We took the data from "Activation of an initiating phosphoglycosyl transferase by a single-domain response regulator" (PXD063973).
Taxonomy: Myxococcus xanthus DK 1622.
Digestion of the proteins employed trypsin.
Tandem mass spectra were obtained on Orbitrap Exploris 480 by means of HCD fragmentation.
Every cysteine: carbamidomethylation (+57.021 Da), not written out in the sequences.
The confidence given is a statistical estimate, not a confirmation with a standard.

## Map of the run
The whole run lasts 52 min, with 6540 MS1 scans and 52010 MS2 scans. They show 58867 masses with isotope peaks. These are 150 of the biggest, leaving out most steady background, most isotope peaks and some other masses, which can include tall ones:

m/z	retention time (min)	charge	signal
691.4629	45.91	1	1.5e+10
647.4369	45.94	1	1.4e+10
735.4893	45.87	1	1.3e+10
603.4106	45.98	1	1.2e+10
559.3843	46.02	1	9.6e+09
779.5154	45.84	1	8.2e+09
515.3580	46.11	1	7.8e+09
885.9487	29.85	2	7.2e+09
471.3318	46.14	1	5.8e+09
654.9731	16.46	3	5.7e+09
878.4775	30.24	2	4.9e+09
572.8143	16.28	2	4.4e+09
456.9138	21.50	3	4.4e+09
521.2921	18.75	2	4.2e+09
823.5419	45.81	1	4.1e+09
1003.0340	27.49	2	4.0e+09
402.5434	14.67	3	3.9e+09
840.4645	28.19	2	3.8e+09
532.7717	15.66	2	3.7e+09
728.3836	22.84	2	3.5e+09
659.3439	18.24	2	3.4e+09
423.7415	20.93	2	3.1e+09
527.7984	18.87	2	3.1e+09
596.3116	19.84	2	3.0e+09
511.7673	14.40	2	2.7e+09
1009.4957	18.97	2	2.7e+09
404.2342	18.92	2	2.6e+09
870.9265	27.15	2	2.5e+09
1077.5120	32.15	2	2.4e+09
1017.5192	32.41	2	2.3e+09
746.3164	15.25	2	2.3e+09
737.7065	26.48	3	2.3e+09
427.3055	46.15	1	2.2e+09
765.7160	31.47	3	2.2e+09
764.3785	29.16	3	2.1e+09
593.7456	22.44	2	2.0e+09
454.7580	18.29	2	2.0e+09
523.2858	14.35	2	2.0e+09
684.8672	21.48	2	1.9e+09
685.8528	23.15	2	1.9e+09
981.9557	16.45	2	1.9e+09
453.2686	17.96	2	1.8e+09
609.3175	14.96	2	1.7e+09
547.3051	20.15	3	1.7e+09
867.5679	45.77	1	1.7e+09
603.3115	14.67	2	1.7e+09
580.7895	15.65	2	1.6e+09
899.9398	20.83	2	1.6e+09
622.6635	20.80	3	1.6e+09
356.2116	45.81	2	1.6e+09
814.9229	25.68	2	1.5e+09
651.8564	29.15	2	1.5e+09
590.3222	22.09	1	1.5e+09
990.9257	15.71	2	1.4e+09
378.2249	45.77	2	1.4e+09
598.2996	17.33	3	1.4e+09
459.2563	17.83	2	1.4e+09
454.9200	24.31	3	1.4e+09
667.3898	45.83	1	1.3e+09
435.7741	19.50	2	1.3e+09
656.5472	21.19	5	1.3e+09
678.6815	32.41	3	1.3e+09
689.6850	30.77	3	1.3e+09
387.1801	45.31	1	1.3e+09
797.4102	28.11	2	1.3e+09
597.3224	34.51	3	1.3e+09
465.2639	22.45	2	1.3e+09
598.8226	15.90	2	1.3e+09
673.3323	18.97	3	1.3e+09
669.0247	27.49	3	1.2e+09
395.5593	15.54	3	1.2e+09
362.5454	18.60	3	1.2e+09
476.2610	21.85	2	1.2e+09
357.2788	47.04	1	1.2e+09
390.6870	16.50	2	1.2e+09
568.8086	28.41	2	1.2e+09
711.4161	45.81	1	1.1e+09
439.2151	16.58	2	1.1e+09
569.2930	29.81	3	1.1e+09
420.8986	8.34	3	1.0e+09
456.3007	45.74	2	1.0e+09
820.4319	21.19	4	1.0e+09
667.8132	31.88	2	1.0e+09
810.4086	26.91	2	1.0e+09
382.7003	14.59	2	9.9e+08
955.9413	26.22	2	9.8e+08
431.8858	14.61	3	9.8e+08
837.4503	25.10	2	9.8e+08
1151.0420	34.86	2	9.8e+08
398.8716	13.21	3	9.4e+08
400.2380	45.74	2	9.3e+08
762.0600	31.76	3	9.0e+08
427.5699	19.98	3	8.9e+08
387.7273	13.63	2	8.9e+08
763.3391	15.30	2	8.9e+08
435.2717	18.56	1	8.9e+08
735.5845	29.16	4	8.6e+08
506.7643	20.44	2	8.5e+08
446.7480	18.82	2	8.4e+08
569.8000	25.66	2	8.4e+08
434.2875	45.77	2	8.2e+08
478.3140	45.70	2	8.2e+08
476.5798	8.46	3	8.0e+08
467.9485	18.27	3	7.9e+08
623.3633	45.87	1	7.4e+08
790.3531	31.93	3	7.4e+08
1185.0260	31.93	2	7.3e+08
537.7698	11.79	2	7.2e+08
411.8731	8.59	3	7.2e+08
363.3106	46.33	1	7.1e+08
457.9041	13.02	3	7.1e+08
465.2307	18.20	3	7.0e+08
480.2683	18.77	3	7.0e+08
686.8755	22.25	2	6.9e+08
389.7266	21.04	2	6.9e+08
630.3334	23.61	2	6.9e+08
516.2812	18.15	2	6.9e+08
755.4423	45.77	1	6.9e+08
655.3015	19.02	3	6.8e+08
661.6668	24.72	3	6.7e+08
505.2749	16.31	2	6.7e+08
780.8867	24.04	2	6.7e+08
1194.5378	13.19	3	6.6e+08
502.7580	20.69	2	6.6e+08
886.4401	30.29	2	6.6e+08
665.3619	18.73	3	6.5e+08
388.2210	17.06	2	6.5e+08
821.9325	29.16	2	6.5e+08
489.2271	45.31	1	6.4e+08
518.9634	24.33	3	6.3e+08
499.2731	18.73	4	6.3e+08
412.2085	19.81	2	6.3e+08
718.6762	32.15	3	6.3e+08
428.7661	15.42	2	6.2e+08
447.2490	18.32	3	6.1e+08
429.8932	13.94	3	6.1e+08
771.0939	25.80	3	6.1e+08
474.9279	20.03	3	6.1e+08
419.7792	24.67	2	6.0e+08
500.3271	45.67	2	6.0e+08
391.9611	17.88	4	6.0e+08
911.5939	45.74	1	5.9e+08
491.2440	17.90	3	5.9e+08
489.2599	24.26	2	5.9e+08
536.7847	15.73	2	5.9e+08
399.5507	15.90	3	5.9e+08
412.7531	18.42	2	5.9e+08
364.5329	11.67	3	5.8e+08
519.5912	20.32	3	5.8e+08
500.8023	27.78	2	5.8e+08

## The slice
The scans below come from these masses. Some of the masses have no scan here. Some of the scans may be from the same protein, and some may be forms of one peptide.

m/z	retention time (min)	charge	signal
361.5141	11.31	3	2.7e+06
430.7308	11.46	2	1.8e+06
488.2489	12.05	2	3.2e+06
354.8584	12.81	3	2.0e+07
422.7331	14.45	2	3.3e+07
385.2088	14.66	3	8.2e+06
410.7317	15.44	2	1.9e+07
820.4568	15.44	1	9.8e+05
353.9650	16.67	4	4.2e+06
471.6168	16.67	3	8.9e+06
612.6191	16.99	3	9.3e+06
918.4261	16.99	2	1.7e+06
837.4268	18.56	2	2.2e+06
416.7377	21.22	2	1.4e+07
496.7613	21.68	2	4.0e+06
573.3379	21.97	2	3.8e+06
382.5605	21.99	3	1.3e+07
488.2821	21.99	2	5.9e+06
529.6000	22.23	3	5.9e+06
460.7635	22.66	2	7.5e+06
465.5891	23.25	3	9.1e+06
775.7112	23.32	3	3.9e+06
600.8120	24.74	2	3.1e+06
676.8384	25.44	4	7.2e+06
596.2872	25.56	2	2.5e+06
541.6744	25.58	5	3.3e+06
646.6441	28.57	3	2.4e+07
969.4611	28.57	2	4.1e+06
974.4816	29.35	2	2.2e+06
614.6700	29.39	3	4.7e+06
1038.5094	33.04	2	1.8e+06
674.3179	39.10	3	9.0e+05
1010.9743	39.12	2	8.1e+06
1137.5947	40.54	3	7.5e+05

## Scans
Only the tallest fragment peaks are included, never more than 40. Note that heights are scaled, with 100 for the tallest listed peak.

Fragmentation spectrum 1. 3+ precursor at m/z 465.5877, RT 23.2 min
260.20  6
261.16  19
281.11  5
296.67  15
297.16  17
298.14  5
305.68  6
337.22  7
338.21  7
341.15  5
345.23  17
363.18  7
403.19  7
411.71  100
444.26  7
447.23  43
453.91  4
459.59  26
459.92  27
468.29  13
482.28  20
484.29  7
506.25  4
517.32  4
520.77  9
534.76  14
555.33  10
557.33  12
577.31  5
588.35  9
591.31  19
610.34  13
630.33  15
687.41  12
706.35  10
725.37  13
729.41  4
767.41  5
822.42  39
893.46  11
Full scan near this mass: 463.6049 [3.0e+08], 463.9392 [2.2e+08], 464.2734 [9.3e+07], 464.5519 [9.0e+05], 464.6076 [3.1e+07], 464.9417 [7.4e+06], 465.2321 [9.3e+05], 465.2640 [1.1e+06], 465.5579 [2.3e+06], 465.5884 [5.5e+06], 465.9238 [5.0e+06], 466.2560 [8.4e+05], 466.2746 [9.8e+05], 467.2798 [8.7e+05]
Peptide call: QILFAPDQHLGR (very strong, 99%)
From: Quinolinate synthase (nadA, Q1D951)
Matched peaks:
y3 345.23
y4 482.28
y5 610.34
y5 2+ 305.68
y6 725.37
y6 2+ 363.18
y7 822.42
y7 2+ 411.71
y8 893.46
y8 2+ 447.23
y9 2+ 520.77
y10 2+ 577.31
y5-NH3 2+ 297.16
b3-H2O 337.22
b3-NH3 338.21
b4-H2O 484.29
b5-H2O 555.33
b7-H2O 767.41
prec-H2O 3+ 459.59
prec-NH3 3+ 459.92
internal-LF 261.16
internal-PDQ 341.15

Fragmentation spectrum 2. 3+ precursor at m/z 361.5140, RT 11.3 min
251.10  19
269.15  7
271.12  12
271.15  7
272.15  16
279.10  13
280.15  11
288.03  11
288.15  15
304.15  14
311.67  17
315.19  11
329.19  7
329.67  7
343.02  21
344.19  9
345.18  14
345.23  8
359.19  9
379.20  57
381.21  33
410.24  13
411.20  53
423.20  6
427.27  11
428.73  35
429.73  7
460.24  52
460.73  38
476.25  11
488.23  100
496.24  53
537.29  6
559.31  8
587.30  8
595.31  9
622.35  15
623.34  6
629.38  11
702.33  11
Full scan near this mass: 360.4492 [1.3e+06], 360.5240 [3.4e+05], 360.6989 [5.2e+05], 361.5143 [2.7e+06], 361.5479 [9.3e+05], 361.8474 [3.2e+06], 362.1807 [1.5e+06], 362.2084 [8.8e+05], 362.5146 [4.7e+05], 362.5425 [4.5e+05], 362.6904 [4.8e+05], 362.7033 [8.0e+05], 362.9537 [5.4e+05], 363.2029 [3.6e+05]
Peptide call: MRAEVDYAK (very strong, 99%)
From: Quinolinate synthase (nadA, Q1D951)
Matched peaks:
y3 381.21
y4 496.24
y5 595.31
y8 2+ 476.25
b2 288.15
b3 359.19
b4 488.23
b5 587.30
b6 702.33
b2-NH3 271.12

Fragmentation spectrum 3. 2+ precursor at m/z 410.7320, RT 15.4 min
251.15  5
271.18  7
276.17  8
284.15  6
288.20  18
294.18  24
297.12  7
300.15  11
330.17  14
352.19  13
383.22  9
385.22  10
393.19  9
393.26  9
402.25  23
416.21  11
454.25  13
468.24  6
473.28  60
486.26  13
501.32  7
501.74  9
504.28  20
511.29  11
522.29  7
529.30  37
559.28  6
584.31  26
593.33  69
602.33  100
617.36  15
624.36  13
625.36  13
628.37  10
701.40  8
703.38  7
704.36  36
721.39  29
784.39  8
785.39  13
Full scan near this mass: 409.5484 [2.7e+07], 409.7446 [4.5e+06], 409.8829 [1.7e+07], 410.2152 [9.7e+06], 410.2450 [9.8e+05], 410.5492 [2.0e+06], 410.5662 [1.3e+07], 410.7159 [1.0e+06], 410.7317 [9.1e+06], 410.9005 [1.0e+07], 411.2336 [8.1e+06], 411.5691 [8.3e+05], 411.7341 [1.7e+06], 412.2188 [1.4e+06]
Peptide call: VQAEVFK (very strong, 99%)
From: Aspartate--tRNA(Asp/Asn) ligase (aspS, Q1D3C3)
Matched peaks:
y2 294.18
y4 522.29
y5 593.33
y6 721.39
y2-H2O 276.17
y4-H2O 504.28
y6-H2O 703.38
y6-NH3 704.36
y6-H2O 2+ 352.19
a3 271.18
internal-AEV 300.15

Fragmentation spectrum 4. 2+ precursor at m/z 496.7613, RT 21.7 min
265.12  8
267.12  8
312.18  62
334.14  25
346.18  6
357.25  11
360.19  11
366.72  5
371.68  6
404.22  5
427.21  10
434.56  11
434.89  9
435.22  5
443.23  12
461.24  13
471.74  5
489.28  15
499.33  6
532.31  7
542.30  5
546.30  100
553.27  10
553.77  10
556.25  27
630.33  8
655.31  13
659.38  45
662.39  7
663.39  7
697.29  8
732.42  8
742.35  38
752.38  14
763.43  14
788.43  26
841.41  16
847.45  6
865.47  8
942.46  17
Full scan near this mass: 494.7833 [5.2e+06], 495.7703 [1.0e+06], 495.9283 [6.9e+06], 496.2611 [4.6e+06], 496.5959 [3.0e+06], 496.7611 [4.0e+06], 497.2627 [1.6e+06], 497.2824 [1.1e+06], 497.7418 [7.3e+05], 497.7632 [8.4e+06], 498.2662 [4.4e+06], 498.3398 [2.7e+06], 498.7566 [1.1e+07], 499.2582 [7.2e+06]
Peptide call: GFEIGGGSIR (strong, 90%)
From: Aspartate--tRNA(Asp/Asn) ligase (aspS, Q1D3C3)
Matched peaks:
y5 489.28
y6 546.30
y7 659.38
y8 788.43
b3 334.14

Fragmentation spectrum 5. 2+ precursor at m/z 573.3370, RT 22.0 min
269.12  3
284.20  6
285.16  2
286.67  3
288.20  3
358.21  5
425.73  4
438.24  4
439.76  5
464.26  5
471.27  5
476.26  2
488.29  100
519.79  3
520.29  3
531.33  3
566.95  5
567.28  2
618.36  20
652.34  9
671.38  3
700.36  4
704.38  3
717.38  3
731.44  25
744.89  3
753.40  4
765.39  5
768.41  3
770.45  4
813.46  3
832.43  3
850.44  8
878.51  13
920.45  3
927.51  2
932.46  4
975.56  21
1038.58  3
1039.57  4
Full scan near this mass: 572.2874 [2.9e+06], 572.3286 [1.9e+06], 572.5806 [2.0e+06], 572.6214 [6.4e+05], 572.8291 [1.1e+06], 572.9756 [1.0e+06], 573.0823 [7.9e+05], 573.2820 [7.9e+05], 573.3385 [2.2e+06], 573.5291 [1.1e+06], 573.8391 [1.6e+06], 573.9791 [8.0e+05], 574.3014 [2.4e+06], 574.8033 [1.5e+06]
Peptide call: AVPFISEVKR (very strong, 99%)
From: Aspartate--tRNA(Asp/Asn) ligase (aspS, Q1D3C3)
Matched peaks:
y4 531.33
y5 618.36
y6 731.44
y7 878.51
y7 2+ 439.76
y8 975.56
y8 2+ 488.29
internal-PFI 358.21
Apparently also in the isolation window: VNAIIKLPEGAAAPQAAEARPAK, 4+, precursor 572.33. Ions: b3 285.16, y6 671.38, y8 813.46, y10 1038.58

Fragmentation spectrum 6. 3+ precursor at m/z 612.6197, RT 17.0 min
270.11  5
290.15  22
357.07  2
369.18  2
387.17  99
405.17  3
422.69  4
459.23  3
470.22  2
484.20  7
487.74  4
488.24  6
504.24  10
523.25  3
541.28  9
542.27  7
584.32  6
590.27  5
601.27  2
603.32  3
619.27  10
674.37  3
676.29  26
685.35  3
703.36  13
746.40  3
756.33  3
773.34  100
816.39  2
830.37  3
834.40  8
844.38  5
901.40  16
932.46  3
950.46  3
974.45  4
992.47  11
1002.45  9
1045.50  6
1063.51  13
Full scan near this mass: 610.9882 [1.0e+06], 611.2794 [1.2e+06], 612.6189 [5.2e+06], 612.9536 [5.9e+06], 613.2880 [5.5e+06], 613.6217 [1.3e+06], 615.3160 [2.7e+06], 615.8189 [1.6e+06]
Peptide call: SKTGTDLMTGAPGDVDDR (very strong, 99%)
From: Aspartate--tRNA(Asp/Asn) ligase (aspS, Q1D3C3)
Matched peaks:
y2 290.15
y3 405.17
y4 504.24
y5 619.27
y6 676.29
y7 773.34
y7 2+ 387.17
y8 844.38
y8 2+ 422.69
y9 901.40
y10 1002.45
b6 590.27
b7 703.36
b8 834.40
b10 992.47
b11 1063.51
b7-H2O 685.35
b8-H2O 816.39
b9-H2O 2+ 459.23
b10-H2O 2+ 487.74
b11-H2O 1045.50
b11-H2O 2+ 523.25
internal-PGD 270.11
internal-PGDV 369.18
internal-PGDVD 484.20

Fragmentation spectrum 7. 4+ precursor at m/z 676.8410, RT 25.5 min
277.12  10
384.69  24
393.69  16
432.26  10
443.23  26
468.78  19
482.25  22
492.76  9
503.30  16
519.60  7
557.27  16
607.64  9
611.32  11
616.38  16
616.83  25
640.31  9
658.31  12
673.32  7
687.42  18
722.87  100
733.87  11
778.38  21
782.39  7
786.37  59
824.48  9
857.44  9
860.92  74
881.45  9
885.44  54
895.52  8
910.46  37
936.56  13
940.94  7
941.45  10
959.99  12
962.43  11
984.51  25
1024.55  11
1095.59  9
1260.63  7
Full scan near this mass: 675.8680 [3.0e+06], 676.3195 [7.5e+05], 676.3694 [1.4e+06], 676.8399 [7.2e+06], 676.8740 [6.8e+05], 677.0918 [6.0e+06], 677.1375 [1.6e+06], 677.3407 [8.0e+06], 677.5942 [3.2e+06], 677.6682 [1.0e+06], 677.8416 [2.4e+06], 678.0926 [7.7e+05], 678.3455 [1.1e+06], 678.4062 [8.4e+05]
Peptide call: DRDGLTQVVFEPDHAEAHALAGSLR (very strong, 99%)
From: Aspartate--tRNA(Asp/Asn) ligase (aspS, Q1D3C3)
Matched peaks:
y4 432.26
y5 503.30
y6 616.38
y7 687.42
y8 824.48
y9 895.52
y10 1024.55
y11 1095.59
y12 2+ 616.83
y14 2+ 722.87
y14 3+ 482.25
y16 2+ 860.92
y17 2+ 910.46
y18 2+ 959.99
b5 557.27
b6 658.31
b7 786.37
b7 2+ 393.69
b8 885.44
b8 2+ 443.23
b9 984.51
b9 2+ 492.76
b11 1260.63
b17 2+ 940.94
b18 3+ 673.32
y15-H2O 2+ 778.38
b6-H2O 640.31
b7-H2O 2+ 384.69
a8 857.44
internal-FE 277.12

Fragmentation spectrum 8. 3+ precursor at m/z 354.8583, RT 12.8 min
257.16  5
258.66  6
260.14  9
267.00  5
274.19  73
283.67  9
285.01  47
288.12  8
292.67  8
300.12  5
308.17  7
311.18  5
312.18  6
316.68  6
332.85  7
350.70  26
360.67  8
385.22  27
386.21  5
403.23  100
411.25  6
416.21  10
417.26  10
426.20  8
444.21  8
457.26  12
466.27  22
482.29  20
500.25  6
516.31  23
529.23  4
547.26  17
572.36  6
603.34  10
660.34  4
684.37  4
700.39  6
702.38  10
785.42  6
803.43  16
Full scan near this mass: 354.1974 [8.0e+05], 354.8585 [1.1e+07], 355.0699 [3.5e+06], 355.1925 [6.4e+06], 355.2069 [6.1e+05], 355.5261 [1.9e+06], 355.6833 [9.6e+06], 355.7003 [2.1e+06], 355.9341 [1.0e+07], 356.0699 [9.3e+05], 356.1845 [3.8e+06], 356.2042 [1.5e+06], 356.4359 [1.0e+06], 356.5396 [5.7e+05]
Peptide call: MKTGEIEVR (very strong, 99%)
From: Aspartate--tRNA(Asp/Asn) ligase (aspS, Q1D3C3)
Matched peaks:
y2 274.19
y3 403.23
y4 516.31
y4 2+ 258.66
y6 702.38
y7 803.43
y8 2+ 466.27
y8 3+ 311.18
b2 260.14
b5 547.26
b6 660.34
y2-NH3 257.16
y3-H2O 385.22
y6-H2O 684.37
y7-H2O 785.42
y8-H2O 2+ 457.26
internal-TGE 288.12
internal-KTGE 416.21

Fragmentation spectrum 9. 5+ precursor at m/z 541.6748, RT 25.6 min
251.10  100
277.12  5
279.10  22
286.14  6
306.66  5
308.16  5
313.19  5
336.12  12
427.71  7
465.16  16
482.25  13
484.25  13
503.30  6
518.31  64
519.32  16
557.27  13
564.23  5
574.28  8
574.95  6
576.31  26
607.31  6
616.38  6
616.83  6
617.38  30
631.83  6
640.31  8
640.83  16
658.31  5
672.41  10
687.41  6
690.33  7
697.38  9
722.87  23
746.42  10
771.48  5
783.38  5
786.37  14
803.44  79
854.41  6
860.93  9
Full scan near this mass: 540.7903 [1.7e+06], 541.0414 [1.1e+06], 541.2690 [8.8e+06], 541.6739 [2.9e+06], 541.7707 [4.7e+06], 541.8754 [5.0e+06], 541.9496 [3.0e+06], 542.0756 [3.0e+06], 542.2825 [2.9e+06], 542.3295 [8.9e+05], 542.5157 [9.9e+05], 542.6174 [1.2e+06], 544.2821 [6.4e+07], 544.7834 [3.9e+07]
The same neutral mass as scan 7, in a different charge state and at about the same time. Recurring here: that scan's b7, y5, y6, y7, y12 2+, y14 2+, y14 3+ and y16 2+.
Peptide call: DRDGLTQVVFEPDHAEAHALAGSLR (strong, 90%)
From: Aspartate--tRNA(Asp/Asn) ligase (aspS, Q1D3C3)
Matched peaks:
y5 503.30
y6 616.38
y7 687.41
y12 2+ 616.83
y14 2+ 722.87
y14 3+ 482.25
y16 2+ 860.93
y16 3+ 574.28
y17 3+ 607.31
b5 557.27
b6 658.31
b7 786.37
b6-H2O 640.31
b9-NH3 2+ 484.25
internal-DGL 286.14
internal-ALAG 313.19
Apparently also in the isolation window: DYGEVPFVR, 2+, precursor 541.27. Ions: b2 279.10, b3 336.12, b4 465.16, y4 518.31, b5 564.23, y5 617.38, y6 746.42, y7 803.44

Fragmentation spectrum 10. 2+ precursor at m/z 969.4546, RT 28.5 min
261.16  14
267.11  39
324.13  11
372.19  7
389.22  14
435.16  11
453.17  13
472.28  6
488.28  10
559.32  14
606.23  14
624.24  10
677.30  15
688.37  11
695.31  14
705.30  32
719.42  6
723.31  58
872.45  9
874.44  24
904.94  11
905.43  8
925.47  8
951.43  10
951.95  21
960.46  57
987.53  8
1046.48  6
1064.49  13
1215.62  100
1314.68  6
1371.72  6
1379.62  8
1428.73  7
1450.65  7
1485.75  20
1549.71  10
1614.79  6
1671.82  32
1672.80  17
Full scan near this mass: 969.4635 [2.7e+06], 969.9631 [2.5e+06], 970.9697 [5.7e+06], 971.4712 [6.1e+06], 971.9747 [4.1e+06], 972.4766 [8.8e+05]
Peptide call: EHGEGGGVPMIWEAVQNK (strong, 90%)
From: Aspartate--tRNA(Asp/Asn) ligase (aspS, Q1D3C3)
Matched peaks:
y2 261.16
y3 389.22
y4 488.28
y5 559.32
y6 688.37
y7 874.44
y8 987.53
y10 1215.62
y11 1314.68
y12 1371.72
y13 1428.73
y14 1485.75
y15 1614.79
y16 1671.82
y17 2+ 904.94
b2 267.11
b3 324.13
b4 453.17
b7 624.24
b8 723.31
b11 1064.49
b13 1379.62
b14 1450.65
b15 1549.71
y3-NH3 372.19
b4-H2O 435.16
b7-H2O 606.23
b8-H2O 705.30
b11-H2O 1046.48
a8 695.31
prec-H2O 2+ 960.46

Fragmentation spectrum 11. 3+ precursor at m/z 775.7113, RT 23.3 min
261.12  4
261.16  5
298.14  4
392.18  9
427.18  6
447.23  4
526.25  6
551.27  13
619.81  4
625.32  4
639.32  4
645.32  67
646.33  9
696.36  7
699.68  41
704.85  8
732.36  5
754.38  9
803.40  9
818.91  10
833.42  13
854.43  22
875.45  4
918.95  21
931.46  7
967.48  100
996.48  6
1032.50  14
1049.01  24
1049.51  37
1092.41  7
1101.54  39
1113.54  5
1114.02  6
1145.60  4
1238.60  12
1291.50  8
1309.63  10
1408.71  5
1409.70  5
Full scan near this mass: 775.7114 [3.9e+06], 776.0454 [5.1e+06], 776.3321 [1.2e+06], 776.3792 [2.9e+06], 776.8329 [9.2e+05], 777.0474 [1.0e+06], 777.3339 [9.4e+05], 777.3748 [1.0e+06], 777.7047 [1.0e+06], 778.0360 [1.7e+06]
Peptide call: VEYPEAEVVAHPECEQAVLR (very strong, 99%)
From: Quinolinate synthase (nadA, Q1D951)
Matched peaks:
y7 875.45
y9 1101.54
y9 2+ 551.27
y10 1238.60
y10 2+ 619.81
y11 1309.63
y12 1408.71
y12 2+ 704.85
y13 2+ 754.38
y14 2+ 818.91
y15 2+ 854.43
y16 2+ 918.95
y17 2+ 967.48
y17 3+ 645.32
y18 2+ 1049.01
y18 3+ 699.68
y19 2+ 1113.54
b3 392.18
internal-YP 261.12
internal-PEA 298.14
internal-PEAE 427.18
internal-PEAEV 526.25
internal-PEAEVV 625.32
y18 2+ isotope 1049.51
Apparently also in the isolation window: EAGFLTQADGISANR, 2+, precursor 775.38. Ions: y4 447.23, y7 732.36, y9 931.46, y10 1032.50, y11 1145.60

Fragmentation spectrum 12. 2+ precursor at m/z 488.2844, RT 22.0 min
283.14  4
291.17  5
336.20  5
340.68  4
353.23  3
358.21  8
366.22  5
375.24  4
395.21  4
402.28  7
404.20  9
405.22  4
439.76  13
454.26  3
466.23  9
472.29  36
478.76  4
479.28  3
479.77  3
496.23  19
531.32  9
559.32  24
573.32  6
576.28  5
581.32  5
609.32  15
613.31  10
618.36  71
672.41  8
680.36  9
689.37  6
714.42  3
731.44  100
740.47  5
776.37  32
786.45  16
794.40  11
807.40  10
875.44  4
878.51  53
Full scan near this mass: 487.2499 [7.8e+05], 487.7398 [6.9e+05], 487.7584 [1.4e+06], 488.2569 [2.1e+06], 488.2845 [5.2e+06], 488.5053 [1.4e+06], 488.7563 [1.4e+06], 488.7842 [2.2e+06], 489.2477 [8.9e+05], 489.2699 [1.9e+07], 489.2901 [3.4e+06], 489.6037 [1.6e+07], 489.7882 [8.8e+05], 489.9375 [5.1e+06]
Against scan 5, this peptide measures about 170.11 Da lighter. The two peak together, so the shorter may have broken off the longer in the ion source. The peaks in common include scan 5's y4, y5, y6, y7 and y7 2+.
Peptide call: PFISEVKR (very strong, 99%)
From: Aspartate--tRNA(Asp/Asn) ligase (aspS, Q1D3C3)
Matched peaks:
y3 402.28
y4 531.32
y5 618.36
y6 731.44
y6 2+ 366.22
y7 878.51
y7 2+ 439.76
b3 358.21
y6-NH3 714.42
prec-H2O 2+ 479.28
prec-NH3 2+ 479.77

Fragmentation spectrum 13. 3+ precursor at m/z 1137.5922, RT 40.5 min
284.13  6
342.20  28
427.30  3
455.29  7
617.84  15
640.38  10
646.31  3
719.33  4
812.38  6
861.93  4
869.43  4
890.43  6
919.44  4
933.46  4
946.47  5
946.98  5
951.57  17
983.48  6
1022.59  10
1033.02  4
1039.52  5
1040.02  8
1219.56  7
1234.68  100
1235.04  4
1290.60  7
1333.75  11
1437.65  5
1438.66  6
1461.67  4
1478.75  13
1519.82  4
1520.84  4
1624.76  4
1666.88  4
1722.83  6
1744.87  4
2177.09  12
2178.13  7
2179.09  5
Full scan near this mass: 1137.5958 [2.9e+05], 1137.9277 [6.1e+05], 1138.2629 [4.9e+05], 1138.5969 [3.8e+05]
Peptide call: LVEIPTPDETHDNIVAFWVPDAPLTPGTPLR (strong, 90%)
From: Periplasmic glucans biosynthesis protein MdoG (mdoG, Q1D9R8)
Matched peaks:
y6 640.38
y9 951.57
y10 1022.59
y12 1234.68
y12 2+ 617.84
y13 1333.75
y14 1519.82
y15 1666.88
y27 2+ 1478.75
b3 342.20
b4 455.29
b13 1461.67
b16 1744.87
b17 2+ 946.47
b18 2+ 1039.52
b19 2177.09
internal-PDA 284.13
b18 2+ isotope 1040.02

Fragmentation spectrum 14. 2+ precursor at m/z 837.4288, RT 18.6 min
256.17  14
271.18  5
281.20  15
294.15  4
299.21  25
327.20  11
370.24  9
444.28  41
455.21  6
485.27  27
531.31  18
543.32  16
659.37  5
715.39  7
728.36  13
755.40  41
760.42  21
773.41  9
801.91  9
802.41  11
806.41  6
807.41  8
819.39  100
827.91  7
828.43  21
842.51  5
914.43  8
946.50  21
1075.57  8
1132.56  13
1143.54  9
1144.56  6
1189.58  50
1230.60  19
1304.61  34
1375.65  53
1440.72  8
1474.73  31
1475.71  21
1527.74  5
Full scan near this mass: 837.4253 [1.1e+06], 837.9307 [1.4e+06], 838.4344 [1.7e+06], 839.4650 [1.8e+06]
Peptide call: AKVADGGEWTQSPLSK (very strong, 99%)
From: Aspartate--tRNA(Asp/Asn) ligase (aspS, Q1D3C3)
Matched peaks:
y4 444.28
y5 531.31
y6 659.37
y7 760.42
y8 946.50
y10 1132.56
y11 1189.58
y12 1304.61
y13 1375.65
y14 1474.73
y15 2+ 801.91
b3 299.21
b4 370.24
b5 485.27
b8 728.36
b9 914.43
b11 1143.54
b12 1230.60
b14 1440.72
b15 1527.74
b3-H2O 281.20
prec-H2O 2+ 828.43
y15 2+ isotope 802.41

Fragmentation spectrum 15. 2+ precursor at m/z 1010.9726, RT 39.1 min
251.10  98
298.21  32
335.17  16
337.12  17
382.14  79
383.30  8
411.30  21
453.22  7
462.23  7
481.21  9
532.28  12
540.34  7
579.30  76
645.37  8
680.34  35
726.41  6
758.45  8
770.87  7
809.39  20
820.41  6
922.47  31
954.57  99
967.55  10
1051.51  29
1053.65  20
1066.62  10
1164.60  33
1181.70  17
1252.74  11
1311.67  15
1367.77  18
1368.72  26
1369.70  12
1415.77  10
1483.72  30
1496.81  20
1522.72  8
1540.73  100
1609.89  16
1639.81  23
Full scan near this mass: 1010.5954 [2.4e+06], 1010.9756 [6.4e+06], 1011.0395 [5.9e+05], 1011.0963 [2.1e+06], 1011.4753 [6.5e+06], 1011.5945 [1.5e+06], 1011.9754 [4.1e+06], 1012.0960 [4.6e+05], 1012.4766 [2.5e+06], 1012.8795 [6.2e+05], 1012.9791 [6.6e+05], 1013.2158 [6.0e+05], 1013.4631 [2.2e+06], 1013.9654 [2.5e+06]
Peptide call: SYMVGN(deam)GFLELETPFMGK (very strong, 98%)
From: Aspartate--tRNA(Asp/Asn) ligase (aspS, Q1D3C3)
Matched peaks:
y3 335.17
y5 579.30
y6 680.34
y7 809.39
y8 922.47
y9 1051.51
y10 1164.60
y11 1311.67
y13 1483.72
y14 1540.73
y14 2+ 770.87
y15 1639.81
y15 2+ 820.41
b2 251.10
b3 382.14
b4 481.21
y14-H2O 1522.72
a4 453.22

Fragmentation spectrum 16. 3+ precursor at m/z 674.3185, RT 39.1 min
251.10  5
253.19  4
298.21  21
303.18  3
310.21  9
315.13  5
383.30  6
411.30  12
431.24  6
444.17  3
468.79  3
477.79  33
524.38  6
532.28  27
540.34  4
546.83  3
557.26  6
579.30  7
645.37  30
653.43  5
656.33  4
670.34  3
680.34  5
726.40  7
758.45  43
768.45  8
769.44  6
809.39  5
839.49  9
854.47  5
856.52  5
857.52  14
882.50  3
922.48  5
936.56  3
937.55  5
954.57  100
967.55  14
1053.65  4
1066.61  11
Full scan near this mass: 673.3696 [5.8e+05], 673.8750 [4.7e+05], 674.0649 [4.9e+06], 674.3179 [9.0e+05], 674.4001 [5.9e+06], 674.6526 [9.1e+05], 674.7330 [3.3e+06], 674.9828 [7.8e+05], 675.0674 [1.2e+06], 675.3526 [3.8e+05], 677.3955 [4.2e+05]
Same neutral mass as scan 15, at another charge and at about the same time. Shared peaks include that scan's b2, y5, y6, y7 and y8.
Peptide call: SYMVGN(deam)GFLELETPFMGK (moderate, 80%) / something else (very weak, 20%)
From: Aspartate--tRNA(Asp/Asn) ligase (aspS, Q1D3C3), if the peptide is right
Matched peaks:
y5 579.30
y6 680.34
y7 809.39
y8 922.48
y11 2+ 656.33
b2 251.10

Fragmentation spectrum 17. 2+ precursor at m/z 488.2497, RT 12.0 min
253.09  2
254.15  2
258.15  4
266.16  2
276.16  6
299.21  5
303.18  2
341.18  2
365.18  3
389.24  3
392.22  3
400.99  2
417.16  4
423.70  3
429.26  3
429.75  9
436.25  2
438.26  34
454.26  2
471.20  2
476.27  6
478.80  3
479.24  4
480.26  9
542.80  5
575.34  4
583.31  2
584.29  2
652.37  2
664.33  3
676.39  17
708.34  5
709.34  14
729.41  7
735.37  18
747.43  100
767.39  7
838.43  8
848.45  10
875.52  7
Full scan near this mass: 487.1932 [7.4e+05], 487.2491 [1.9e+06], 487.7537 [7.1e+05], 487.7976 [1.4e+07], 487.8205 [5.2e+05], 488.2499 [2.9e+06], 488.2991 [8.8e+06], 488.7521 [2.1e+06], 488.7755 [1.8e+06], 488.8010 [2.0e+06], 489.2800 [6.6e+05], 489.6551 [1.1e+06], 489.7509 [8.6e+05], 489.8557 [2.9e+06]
Peptide call: HADFIGSTK (strong, 90%)
From: Quinolinate synthase (nadA, Q1D951)
Matched peaks:
y4 392.22
y6 652.37
y7 767.39
y8 838.43
b4 471.20
b5 584.29
prec-H2O 2+ 479.24
Apparently also in the isolation window: VKATVSLEK, 2+, precursor 487.80. Ions: y2 276.16, b3 299.21, y3 389.24, y4 476.27, y5 575.34, y6 676.39, y7 747.43, y8 875.52

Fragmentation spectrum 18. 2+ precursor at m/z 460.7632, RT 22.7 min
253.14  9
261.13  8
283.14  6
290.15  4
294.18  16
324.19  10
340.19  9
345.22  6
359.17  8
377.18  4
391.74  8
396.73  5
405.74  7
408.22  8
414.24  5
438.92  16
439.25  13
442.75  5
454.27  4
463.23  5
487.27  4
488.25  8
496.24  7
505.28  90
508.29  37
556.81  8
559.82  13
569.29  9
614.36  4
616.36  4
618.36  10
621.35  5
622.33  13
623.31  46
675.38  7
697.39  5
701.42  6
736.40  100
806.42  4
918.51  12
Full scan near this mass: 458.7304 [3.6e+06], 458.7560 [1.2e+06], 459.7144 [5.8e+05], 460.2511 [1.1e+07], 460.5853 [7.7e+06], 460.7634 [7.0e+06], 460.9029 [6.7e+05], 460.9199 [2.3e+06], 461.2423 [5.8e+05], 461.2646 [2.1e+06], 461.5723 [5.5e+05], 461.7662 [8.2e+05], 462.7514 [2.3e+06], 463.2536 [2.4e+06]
Peptide call: AILDYAVR (very strong, 98%)
From: Quinolinate synthase (nadA, Q1D951)
Matched peaks:
y3 345.22
y4 508.29
y5 623.31
y6 736.40
Apparently also in the isolation window: M(ox)LTVGDKIPNFK, 3+, precursor 460.25. Ions: b2 261.13, y2 294.18, y3 408.22, y4 505.28, y5 618.36, y8 918.51

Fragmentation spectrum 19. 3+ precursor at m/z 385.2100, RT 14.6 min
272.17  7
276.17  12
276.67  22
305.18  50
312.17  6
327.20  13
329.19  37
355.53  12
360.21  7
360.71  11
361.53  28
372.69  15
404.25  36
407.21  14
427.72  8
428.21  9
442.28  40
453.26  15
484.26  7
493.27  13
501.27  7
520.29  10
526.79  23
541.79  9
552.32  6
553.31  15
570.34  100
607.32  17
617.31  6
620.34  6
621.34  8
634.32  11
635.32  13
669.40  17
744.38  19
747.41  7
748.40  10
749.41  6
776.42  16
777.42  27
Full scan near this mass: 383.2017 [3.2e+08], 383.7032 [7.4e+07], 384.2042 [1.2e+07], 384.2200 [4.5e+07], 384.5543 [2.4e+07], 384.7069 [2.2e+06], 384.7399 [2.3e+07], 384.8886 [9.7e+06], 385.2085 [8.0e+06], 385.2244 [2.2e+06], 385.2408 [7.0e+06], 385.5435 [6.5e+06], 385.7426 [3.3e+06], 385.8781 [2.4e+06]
Peptide call: APLQHSLMTR (very strong, 99%)
From: Aspartate--tRNA(Asp/Asn) ligase (aspS, Q1D3C3)
Matched peaks:
y2 276.17
y3 407.21
y4 520.29
y5 607.32
y6 744.38
y6 2+ 372.69
y8 2+ 493.27
y9 2+ 541.79
y9 3+ 361.53
b6 634.32
b7 747.41
y7-H2O 2+ 427.72
y7-NH3 2+ 428.21
y8-H2O 2+ 484.26
b6-NH3 617.31
Apparently also in the isolation window: VVQIGPR, 2+, precursor 384.74. Ions: y2 272.17, b3 327.20, y3 329.19, y4 442.28, y5 570.34, y6 669.40

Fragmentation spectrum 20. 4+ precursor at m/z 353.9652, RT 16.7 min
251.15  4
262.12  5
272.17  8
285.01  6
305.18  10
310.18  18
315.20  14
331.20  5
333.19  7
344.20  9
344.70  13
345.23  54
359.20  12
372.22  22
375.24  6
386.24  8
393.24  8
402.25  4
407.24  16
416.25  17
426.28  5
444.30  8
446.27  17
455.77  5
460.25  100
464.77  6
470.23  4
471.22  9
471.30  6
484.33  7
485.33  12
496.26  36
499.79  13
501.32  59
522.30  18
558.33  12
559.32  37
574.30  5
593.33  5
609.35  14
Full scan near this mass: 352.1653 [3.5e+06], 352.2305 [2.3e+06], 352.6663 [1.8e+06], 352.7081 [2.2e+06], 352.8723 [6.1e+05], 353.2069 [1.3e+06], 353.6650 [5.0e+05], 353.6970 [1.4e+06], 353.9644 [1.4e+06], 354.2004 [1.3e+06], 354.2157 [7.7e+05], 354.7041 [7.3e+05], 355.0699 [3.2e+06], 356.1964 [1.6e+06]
Peptide call: EIHVRPVPVAPKA (strong, 90%)
From: Aspartate--tRNA(Asp/Asn) ligase (aspS, Q1D3C3)
Matched peaks:
y3 315.20
y4 386.24
y10 3+ 345.23
b7 2+ 416.25
b8 2+ 464.77
b8 3+ 310.18
b7-H2O 2+ 407.24
b8-H2O 2+ 455.77

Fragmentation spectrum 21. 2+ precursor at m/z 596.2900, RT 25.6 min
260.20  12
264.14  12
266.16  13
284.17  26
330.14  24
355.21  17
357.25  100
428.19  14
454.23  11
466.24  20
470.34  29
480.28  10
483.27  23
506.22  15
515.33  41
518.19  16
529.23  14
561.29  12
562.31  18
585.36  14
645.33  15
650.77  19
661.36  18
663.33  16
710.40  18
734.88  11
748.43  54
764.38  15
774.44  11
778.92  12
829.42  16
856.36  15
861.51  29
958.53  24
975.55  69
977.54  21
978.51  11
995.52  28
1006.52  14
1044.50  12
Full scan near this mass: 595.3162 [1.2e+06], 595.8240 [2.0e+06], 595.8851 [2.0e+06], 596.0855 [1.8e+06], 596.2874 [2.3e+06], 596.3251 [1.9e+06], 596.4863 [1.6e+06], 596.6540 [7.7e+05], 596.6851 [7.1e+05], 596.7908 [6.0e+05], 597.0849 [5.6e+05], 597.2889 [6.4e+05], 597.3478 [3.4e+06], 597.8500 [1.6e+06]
Peptide call: FSQDLFSYGK (strong, 90%)
From: Periplasmic glucans biosynthesis protein MdoG (mdoG, Q1D9R8)
Matched peaks:
y4 454.23
y7 829.42
y9 1044.50
Apparently also in the isolation window: SQNLYDIPLK, 2+, precursor 595.82. Ions: y2 260.20, b3 330.14, y3 357.25, y4 470.34, y5 585.36, y6 748.43, y7 861.51, y8 975.55

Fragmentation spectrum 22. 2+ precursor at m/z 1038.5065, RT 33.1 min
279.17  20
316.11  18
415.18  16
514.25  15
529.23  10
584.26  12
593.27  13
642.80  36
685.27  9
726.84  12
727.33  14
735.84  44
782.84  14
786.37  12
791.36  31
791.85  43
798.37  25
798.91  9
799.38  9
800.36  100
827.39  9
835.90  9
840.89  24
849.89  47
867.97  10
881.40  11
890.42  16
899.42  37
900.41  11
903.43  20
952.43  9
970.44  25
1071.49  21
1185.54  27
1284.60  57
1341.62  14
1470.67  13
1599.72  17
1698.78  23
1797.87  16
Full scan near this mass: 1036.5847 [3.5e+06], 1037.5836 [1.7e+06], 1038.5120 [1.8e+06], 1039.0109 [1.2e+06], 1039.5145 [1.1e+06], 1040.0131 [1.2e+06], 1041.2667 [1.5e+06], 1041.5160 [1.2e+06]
Peptide call: THTCGQLTATNVGEEVVLF (very strong, 99%)
From: Aspartate--tRNA(Asp/Asn) ligase (aspS, Q1D3C3)
Matched peaks:
y2 279.17
b6 685.27
b7 798.37
b8 899.42
b9 970.44
b10 1071.49
b11 1185.54
b11 2+ 593.27
b12 1284.60
b12 2+ 642.80
b13 1341.62
b14 1470.67
b14 2+ 735.84
b15 1599.72
b15 2+ 800.36
b16 1698.78
b16 2+ 849.89
b17 1797.87
b8-H2O 881.40
b9-H2O 952.43
b11-H2O 2+ 584.26
b14-H2O 2+ 726.84
b14-NH3 2+ 727.33
b15-H2O 2+ 791.36
b15-NH3 2+ 791.85
b16-H2O 2+ 840.89
b17-H2O 2+ 890.42
internal-GEE 316.11
internal-VGEE 415.18

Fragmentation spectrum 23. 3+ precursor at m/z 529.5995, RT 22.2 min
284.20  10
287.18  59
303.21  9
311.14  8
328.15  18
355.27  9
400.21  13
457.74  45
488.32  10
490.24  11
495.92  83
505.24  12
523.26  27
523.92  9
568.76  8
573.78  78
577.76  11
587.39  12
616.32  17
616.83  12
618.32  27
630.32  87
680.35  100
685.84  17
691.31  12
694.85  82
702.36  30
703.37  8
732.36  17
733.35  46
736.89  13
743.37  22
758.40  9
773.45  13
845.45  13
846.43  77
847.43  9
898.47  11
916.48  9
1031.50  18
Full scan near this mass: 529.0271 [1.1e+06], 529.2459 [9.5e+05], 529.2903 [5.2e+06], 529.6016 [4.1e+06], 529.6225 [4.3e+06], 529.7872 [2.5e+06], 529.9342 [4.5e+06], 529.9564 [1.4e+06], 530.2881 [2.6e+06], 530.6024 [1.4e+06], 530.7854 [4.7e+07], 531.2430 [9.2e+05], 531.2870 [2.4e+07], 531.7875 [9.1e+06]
Peptide call: TPELTMPEDLRER (very strong, 99%)
From: Quinolinate synthase (nadA, Q1D951)
Matched peaks:
y4 2+ 287.18
y7 2+ 457.74
y8 2+ 523.26
y9 2+ 573.78
y10 2+ 630.32
y11 2+ 694.85
y12 2+ 743.37
y12 3+ 495.92
b3 328.15
y6-H2O 2+ 400.21
y11-H2O 2+ 685.84
Apparently also in the isolation window: LIGASLDAINKAEDR, 3+, precursor 529.29. Ions: b3 284.20, y5 618.32, y6 732.36, y7 845.45, y8 916.48

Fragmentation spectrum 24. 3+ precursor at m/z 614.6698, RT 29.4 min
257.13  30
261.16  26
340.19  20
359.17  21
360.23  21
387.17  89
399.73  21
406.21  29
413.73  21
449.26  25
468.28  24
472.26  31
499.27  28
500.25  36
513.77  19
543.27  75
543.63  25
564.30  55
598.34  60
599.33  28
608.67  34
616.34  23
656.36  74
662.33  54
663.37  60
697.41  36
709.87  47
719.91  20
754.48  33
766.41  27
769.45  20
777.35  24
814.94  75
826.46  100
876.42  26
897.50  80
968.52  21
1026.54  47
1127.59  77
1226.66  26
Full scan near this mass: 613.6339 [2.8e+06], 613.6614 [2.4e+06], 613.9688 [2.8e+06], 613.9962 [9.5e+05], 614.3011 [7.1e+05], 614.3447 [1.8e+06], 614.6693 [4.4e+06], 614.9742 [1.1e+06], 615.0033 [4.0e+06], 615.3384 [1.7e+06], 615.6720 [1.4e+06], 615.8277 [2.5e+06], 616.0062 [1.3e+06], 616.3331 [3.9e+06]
Peptide call: QQFIVVTEAGIIHQMK (very strong, 99%)
From: Quinolinate synthase (nadA, Q1D951)
Matched peaks:
y3 406.21
y4 543.27
y5 656.36
y6 769.45
y7 826.46
y7 2+ 413.73
y8 897.50
y8 2+ 449.26
y9 1026.54
y9 2+ 513.77
y10 1127.59
y10 2+ 564.30
y11 1226.66
y12 2+ 663.37
y13 2+ 719.91
b2 257.13
b5 616.34
b3-NH3 387.17
b4-H2O 499.27
b4-NH3 500.25
b5-H2O 598.34
b6-H2O 697.41
prec-H2O 3+ 608.67
internal-FI 261.16
internal-FIV 360.23

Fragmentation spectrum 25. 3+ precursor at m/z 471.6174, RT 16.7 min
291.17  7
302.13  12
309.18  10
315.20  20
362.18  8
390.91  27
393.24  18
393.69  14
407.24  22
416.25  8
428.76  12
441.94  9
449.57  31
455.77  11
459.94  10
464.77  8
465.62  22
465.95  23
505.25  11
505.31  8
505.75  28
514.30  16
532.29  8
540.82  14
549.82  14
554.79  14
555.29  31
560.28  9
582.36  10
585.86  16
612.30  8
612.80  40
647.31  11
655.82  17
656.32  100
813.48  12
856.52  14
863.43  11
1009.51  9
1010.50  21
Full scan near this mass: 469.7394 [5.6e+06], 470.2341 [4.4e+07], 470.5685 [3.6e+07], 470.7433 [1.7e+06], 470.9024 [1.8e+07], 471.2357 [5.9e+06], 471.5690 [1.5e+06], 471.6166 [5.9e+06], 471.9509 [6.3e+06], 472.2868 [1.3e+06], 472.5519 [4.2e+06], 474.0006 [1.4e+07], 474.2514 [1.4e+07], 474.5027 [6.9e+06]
Same neutral mass as scan 20, at another charge and at about the same time. The peaks in common include that scan's b7 2+, b8 2+ and y3.
Peptide call: EIHVRPVPVAPKA (strong, 90%)
From: Aspartate--tRNA(Asp/Asn) ligase (aspS, Q1D3C3)
Matched peaks:
y3 315.20
y6 582.36
y11 2+ 585.86
y11 3+ 390.91
b7 2+ 416.25
b8 2+ 464.77
b9 2+ 514.30
b10 2+ 549.82
b3-H2O 362.18
b5-H2O 2+ 309.18
b7-H2O 813.48
b7-H2O 2+ 407.24
b8-H2O 2+ 455.77
b10-H2O 2+ 540.82
prec-H2O 3+ 465.62
prec-H2O 3+ isotope 465.95

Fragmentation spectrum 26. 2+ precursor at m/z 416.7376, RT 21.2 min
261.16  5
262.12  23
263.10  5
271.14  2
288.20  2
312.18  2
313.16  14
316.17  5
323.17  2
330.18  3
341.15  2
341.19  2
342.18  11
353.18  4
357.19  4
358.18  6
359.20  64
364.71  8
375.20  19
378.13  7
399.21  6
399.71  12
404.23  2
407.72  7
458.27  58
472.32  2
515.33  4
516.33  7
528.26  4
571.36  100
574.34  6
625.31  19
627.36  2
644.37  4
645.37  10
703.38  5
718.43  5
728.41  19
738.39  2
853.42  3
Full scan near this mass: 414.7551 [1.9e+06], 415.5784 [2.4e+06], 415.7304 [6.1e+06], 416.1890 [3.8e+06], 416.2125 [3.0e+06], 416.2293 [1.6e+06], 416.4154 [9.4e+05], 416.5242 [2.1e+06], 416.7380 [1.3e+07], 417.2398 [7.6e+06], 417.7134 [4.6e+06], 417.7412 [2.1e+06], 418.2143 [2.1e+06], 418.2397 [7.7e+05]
Peptide call: NFLVPSR (very strong, 99%)
From: Aspartate--tRNA(Asp/Asn) ligase (aspS, Q1D3C3)
Matched peaks:
y3 359.20
y4 458.27
y5 571.36
y6 718.43
b2 262.12
b3 375.20
y3-H2O 341.19
y3-NH3 342.18
b3-H2O 357.19
b3-NH3 358.18
internal-FL 261.16
Apparently also in the isolation window: MDFDLPESHR, 3+, precursor 416.19. Ions: y2 312.18, y3 399.21, y4 528.26, y5 625.31, y6 738.39, y7 853.42

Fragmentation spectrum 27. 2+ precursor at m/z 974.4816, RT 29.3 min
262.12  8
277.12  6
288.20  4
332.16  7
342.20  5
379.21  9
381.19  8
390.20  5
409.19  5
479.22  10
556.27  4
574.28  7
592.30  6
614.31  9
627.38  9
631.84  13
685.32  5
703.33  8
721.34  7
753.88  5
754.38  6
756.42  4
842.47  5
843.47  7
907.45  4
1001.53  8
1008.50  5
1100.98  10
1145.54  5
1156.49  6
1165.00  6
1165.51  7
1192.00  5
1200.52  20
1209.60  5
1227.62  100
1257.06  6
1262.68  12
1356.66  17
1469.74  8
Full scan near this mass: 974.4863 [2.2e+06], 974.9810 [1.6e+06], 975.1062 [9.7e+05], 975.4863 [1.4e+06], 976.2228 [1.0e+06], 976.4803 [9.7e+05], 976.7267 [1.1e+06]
Peptide call: TTFELEPEGTSEPIELR (very strong, 99%)
From: Periplasmic glucans biosynthesis protein MdoG (mdoG, Q1D9R8)
Matched peaks:
y2 288.20
y5 627.38
y6 756.42
y7 843.47
y9 1001.53
y11 1227.62
y11 2+ 614.31
y12 1356.66
y13 1469.74
b4 479.22
b5 592.30
b6 721.34
y11-H2O 1209.60
b3-H2O 332.16
b5-H2O 574.28
b6-H2O 703.33
internal-FE 277.12
internal-FEL 390.20

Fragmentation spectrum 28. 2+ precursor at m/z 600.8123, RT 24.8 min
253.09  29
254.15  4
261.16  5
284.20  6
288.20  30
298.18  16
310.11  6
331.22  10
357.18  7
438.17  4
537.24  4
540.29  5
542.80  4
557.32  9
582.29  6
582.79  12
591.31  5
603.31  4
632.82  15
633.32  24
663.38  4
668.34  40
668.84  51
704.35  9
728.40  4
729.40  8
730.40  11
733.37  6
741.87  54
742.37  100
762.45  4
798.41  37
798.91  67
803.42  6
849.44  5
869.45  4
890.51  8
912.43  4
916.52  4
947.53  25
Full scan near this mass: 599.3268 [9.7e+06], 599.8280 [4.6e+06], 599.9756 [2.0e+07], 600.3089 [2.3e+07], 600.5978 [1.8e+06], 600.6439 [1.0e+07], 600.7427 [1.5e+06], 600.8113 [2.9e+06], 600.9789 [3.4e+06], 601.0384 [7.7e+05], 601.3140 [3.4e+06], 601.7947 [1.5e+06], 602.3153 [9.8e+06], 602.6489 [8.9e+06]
Peptide call: DHGGAVFIDLR picked at isotope +1 (very strong, 99%)
From: Aspartate--tRNA(Asp/Asn) ligase (aspS, Q1D3C3)
Matched peaks:
y2 288.20
y5 663.38
y6 762.45
y8 890.51
y9 947.53
y10 2+ 542.80
b2 253.09
b3 310.11
b5 438.17
b6 537.24
b9 912.43
prec-H2O 2+ 591.31

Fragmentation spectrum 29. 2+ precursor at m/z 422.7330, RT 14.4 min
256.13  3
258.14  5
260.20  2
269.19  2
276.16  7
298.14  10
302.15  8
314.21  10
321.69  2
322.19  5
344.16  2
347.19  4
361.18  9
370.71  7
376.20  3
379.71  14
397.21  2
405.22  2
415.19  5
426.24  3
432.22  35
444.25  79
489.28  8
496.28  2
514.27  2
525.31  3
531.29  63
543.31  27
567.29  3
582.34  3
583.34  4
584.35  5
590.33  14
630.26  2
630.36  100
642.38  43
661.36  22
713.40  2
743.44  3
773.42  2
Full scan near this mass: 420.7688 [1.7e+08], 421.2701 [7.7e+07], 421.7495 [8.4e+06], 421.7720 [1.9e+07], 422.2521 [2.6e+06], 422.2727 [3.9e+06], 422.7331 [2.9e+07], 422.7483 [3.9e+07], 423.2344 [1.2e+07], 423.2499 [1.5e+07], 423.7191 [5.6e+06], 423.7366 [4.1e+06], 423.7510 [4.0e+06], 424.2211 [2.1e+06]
Peptide call: AMVVPAEK (very strong, 99%)
From: Aspartate--tRNA(Asp/Asn) ligase (aspS, Q1D3C3)
Matched peaks:
y2 276.16
y3 347.19
y4 444.25
y5 543.31
y6 642.38
y6 2+ 321.69
y7 773.42
b3 302.15
y2-H2O 258.14
y4-H2O 426.24
y5-H2O 525.31
internal-PAE 298.14
internal-VPAE 397.21

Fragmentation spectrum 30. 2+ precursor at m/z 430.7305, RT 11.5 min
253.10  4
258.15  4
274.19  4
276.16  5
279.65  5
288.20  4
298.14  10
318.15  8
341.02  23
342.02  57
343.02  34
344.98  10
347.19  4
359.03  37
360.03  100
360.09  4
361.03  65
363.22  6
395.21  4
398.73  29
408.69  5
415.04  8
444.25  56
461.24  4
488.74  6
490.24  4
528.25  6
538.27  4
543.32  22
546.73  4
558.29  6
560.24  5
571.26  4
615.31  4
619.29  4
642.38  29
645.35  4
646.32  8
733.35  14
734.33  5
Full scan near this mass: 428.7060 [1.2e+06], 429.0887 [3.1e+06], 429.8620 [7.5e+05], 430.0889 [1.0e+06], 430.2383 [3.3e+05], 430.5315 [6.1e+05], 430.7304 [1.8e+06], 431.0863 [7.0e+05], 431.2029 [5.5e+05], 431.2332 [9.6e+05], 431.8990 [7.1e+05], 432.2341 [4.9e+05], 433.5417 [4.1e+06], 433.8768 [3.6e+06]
Compared with scan 29, this peptide measures about 16.00 Da heavier. The peaks in common include that scan's y2, y3, y4, y5 and y6. Moved by the same mass: scan 29's b3 to 318.15.
Peptide call: AM(ox)VVPAEK (very strong, 99%)
From: Aspartate--tRNA(Asp/Asn) ligase (aspS, Q1D3C3)
Matched peaks:
y2 276.16
y3 347.19
y4 444.25
y5 543.32
y6 642.38
y7 2+ 395.21
b3 318.15
y2-H2O 258.15
y7-CH4SO 2+ 363.22
prec-CH4SO 2+ 398.73
internal-PAE 298.14

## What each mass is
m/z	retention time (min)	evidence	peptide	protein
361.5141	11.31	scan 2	MRAEVDYAK	nadA
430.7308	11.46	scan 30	AM(ox)VVPAEK	aspS
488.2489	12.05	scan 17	HADFIGSTK	nadA
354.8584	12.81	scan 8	MKTGEIEVR	aspS
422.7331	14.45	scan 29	AMVVPAEK	aspS
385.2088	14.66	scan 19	APLQHSLMTR	aspS
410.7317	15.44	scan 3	VQAEVFK	aspS
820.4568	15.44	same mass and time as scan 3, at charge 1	VQAEVFK	aspS
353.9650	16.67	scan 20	EIHVRPVPVAPKA	aspS
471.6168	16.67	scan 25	EIHVRPVPVAPKA	aspS
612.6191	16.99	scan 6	SKTGTDLMTGAPGDVDDR	aspS
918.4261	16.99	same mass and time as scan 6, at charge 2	SKTGTDLMTGAPGDVDDR	aspS
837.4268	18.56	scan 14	AKVADGGEWTQSPLSK	aspS
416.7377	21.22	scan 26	NFLVPSR	aspS
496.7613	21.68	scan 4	GFEIGGGSIR	aspS
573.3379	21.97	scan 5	AVPFISEVKR	aspS
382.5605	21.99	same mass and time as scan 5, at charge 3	AVPFISEVKR	aspS
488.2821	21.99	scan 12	PFISEVKR	aspS
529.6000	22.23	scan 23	TPELTMPEDLRER	nadA
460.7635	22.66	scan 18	AILDYAVR	nadA
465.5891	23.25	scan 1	QILFAPDQHLGR	nadA
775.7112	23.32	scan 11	VEYPEAEVVAHPECEQAVLR	nadA
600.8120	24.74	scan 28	DHGGAVFIDLR picked at isotope +1	aspS
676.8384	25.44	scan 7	DRDGLTQVVFEPDHAEAHALAGSLR	aspS
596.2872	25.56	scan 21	FSQDLFSYGK	mdoG
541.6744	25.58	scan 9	DRDGLTQVVFEPDHAEAHALAGSLR	aspS
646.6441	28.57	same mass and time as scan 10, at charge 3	EHGEGGGVPMIWEAVQNK	aspS
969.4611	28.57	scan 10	EHGEGGGVPMIWEAVQNK	aspS
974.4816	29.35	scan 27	TTFELEPEGTSEPIELR	mdoG
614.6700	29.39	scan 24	QQFIVVTEAGIIHQMK	nadA
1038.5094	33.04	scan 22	THTCGQLTATNVGEEVVLF	aspS
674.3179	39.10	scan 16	SYMVGN(deam)GFLELETPFMGK (uncertain)	aspS, if the peptide is right
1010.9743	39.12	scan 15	SYMVGN(deam)GFLELETPFMGK	aspS
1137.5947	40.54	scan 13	LVEIPTPDETHDNIVAFWVPDAPLTPGTPLR	mdoG

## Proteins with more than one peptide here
- Scans 1, 2, 11, 17, 18, 23 and 24: 7 peptides of Quinolinate synthase (nadA, Q1D951). These scans cover residues 1-9, 145-156, 189-225, 229-244 and 285-297 of its 310 residues.
- Scans 3, 4, 5, 6, 7, 8, 9, 10, 12, 14, 15, 19, 20, 22, 25, 26, 28, 29 and 30: 16 peptides of Aspartate--tRNA(Asp/Asn) ligase (aspS, Q1D3C3). These scans cover residues 2-30, 38-73, 95-103, 142-151, 160-177, 185-191, 312-329, 334-341, 366-381, 496-505, 511-517, 573-590 and 594-606 of its 606 residues. Scan 16 may belong here too.
- Scans 13, 21 and 27: 3 peptides of Periplasmic glucans biosynthesis protein MdoG (mdoG, Q1D9R8). These scans cover residues 131-140, 375-405 and 493-509 of its 529 residues.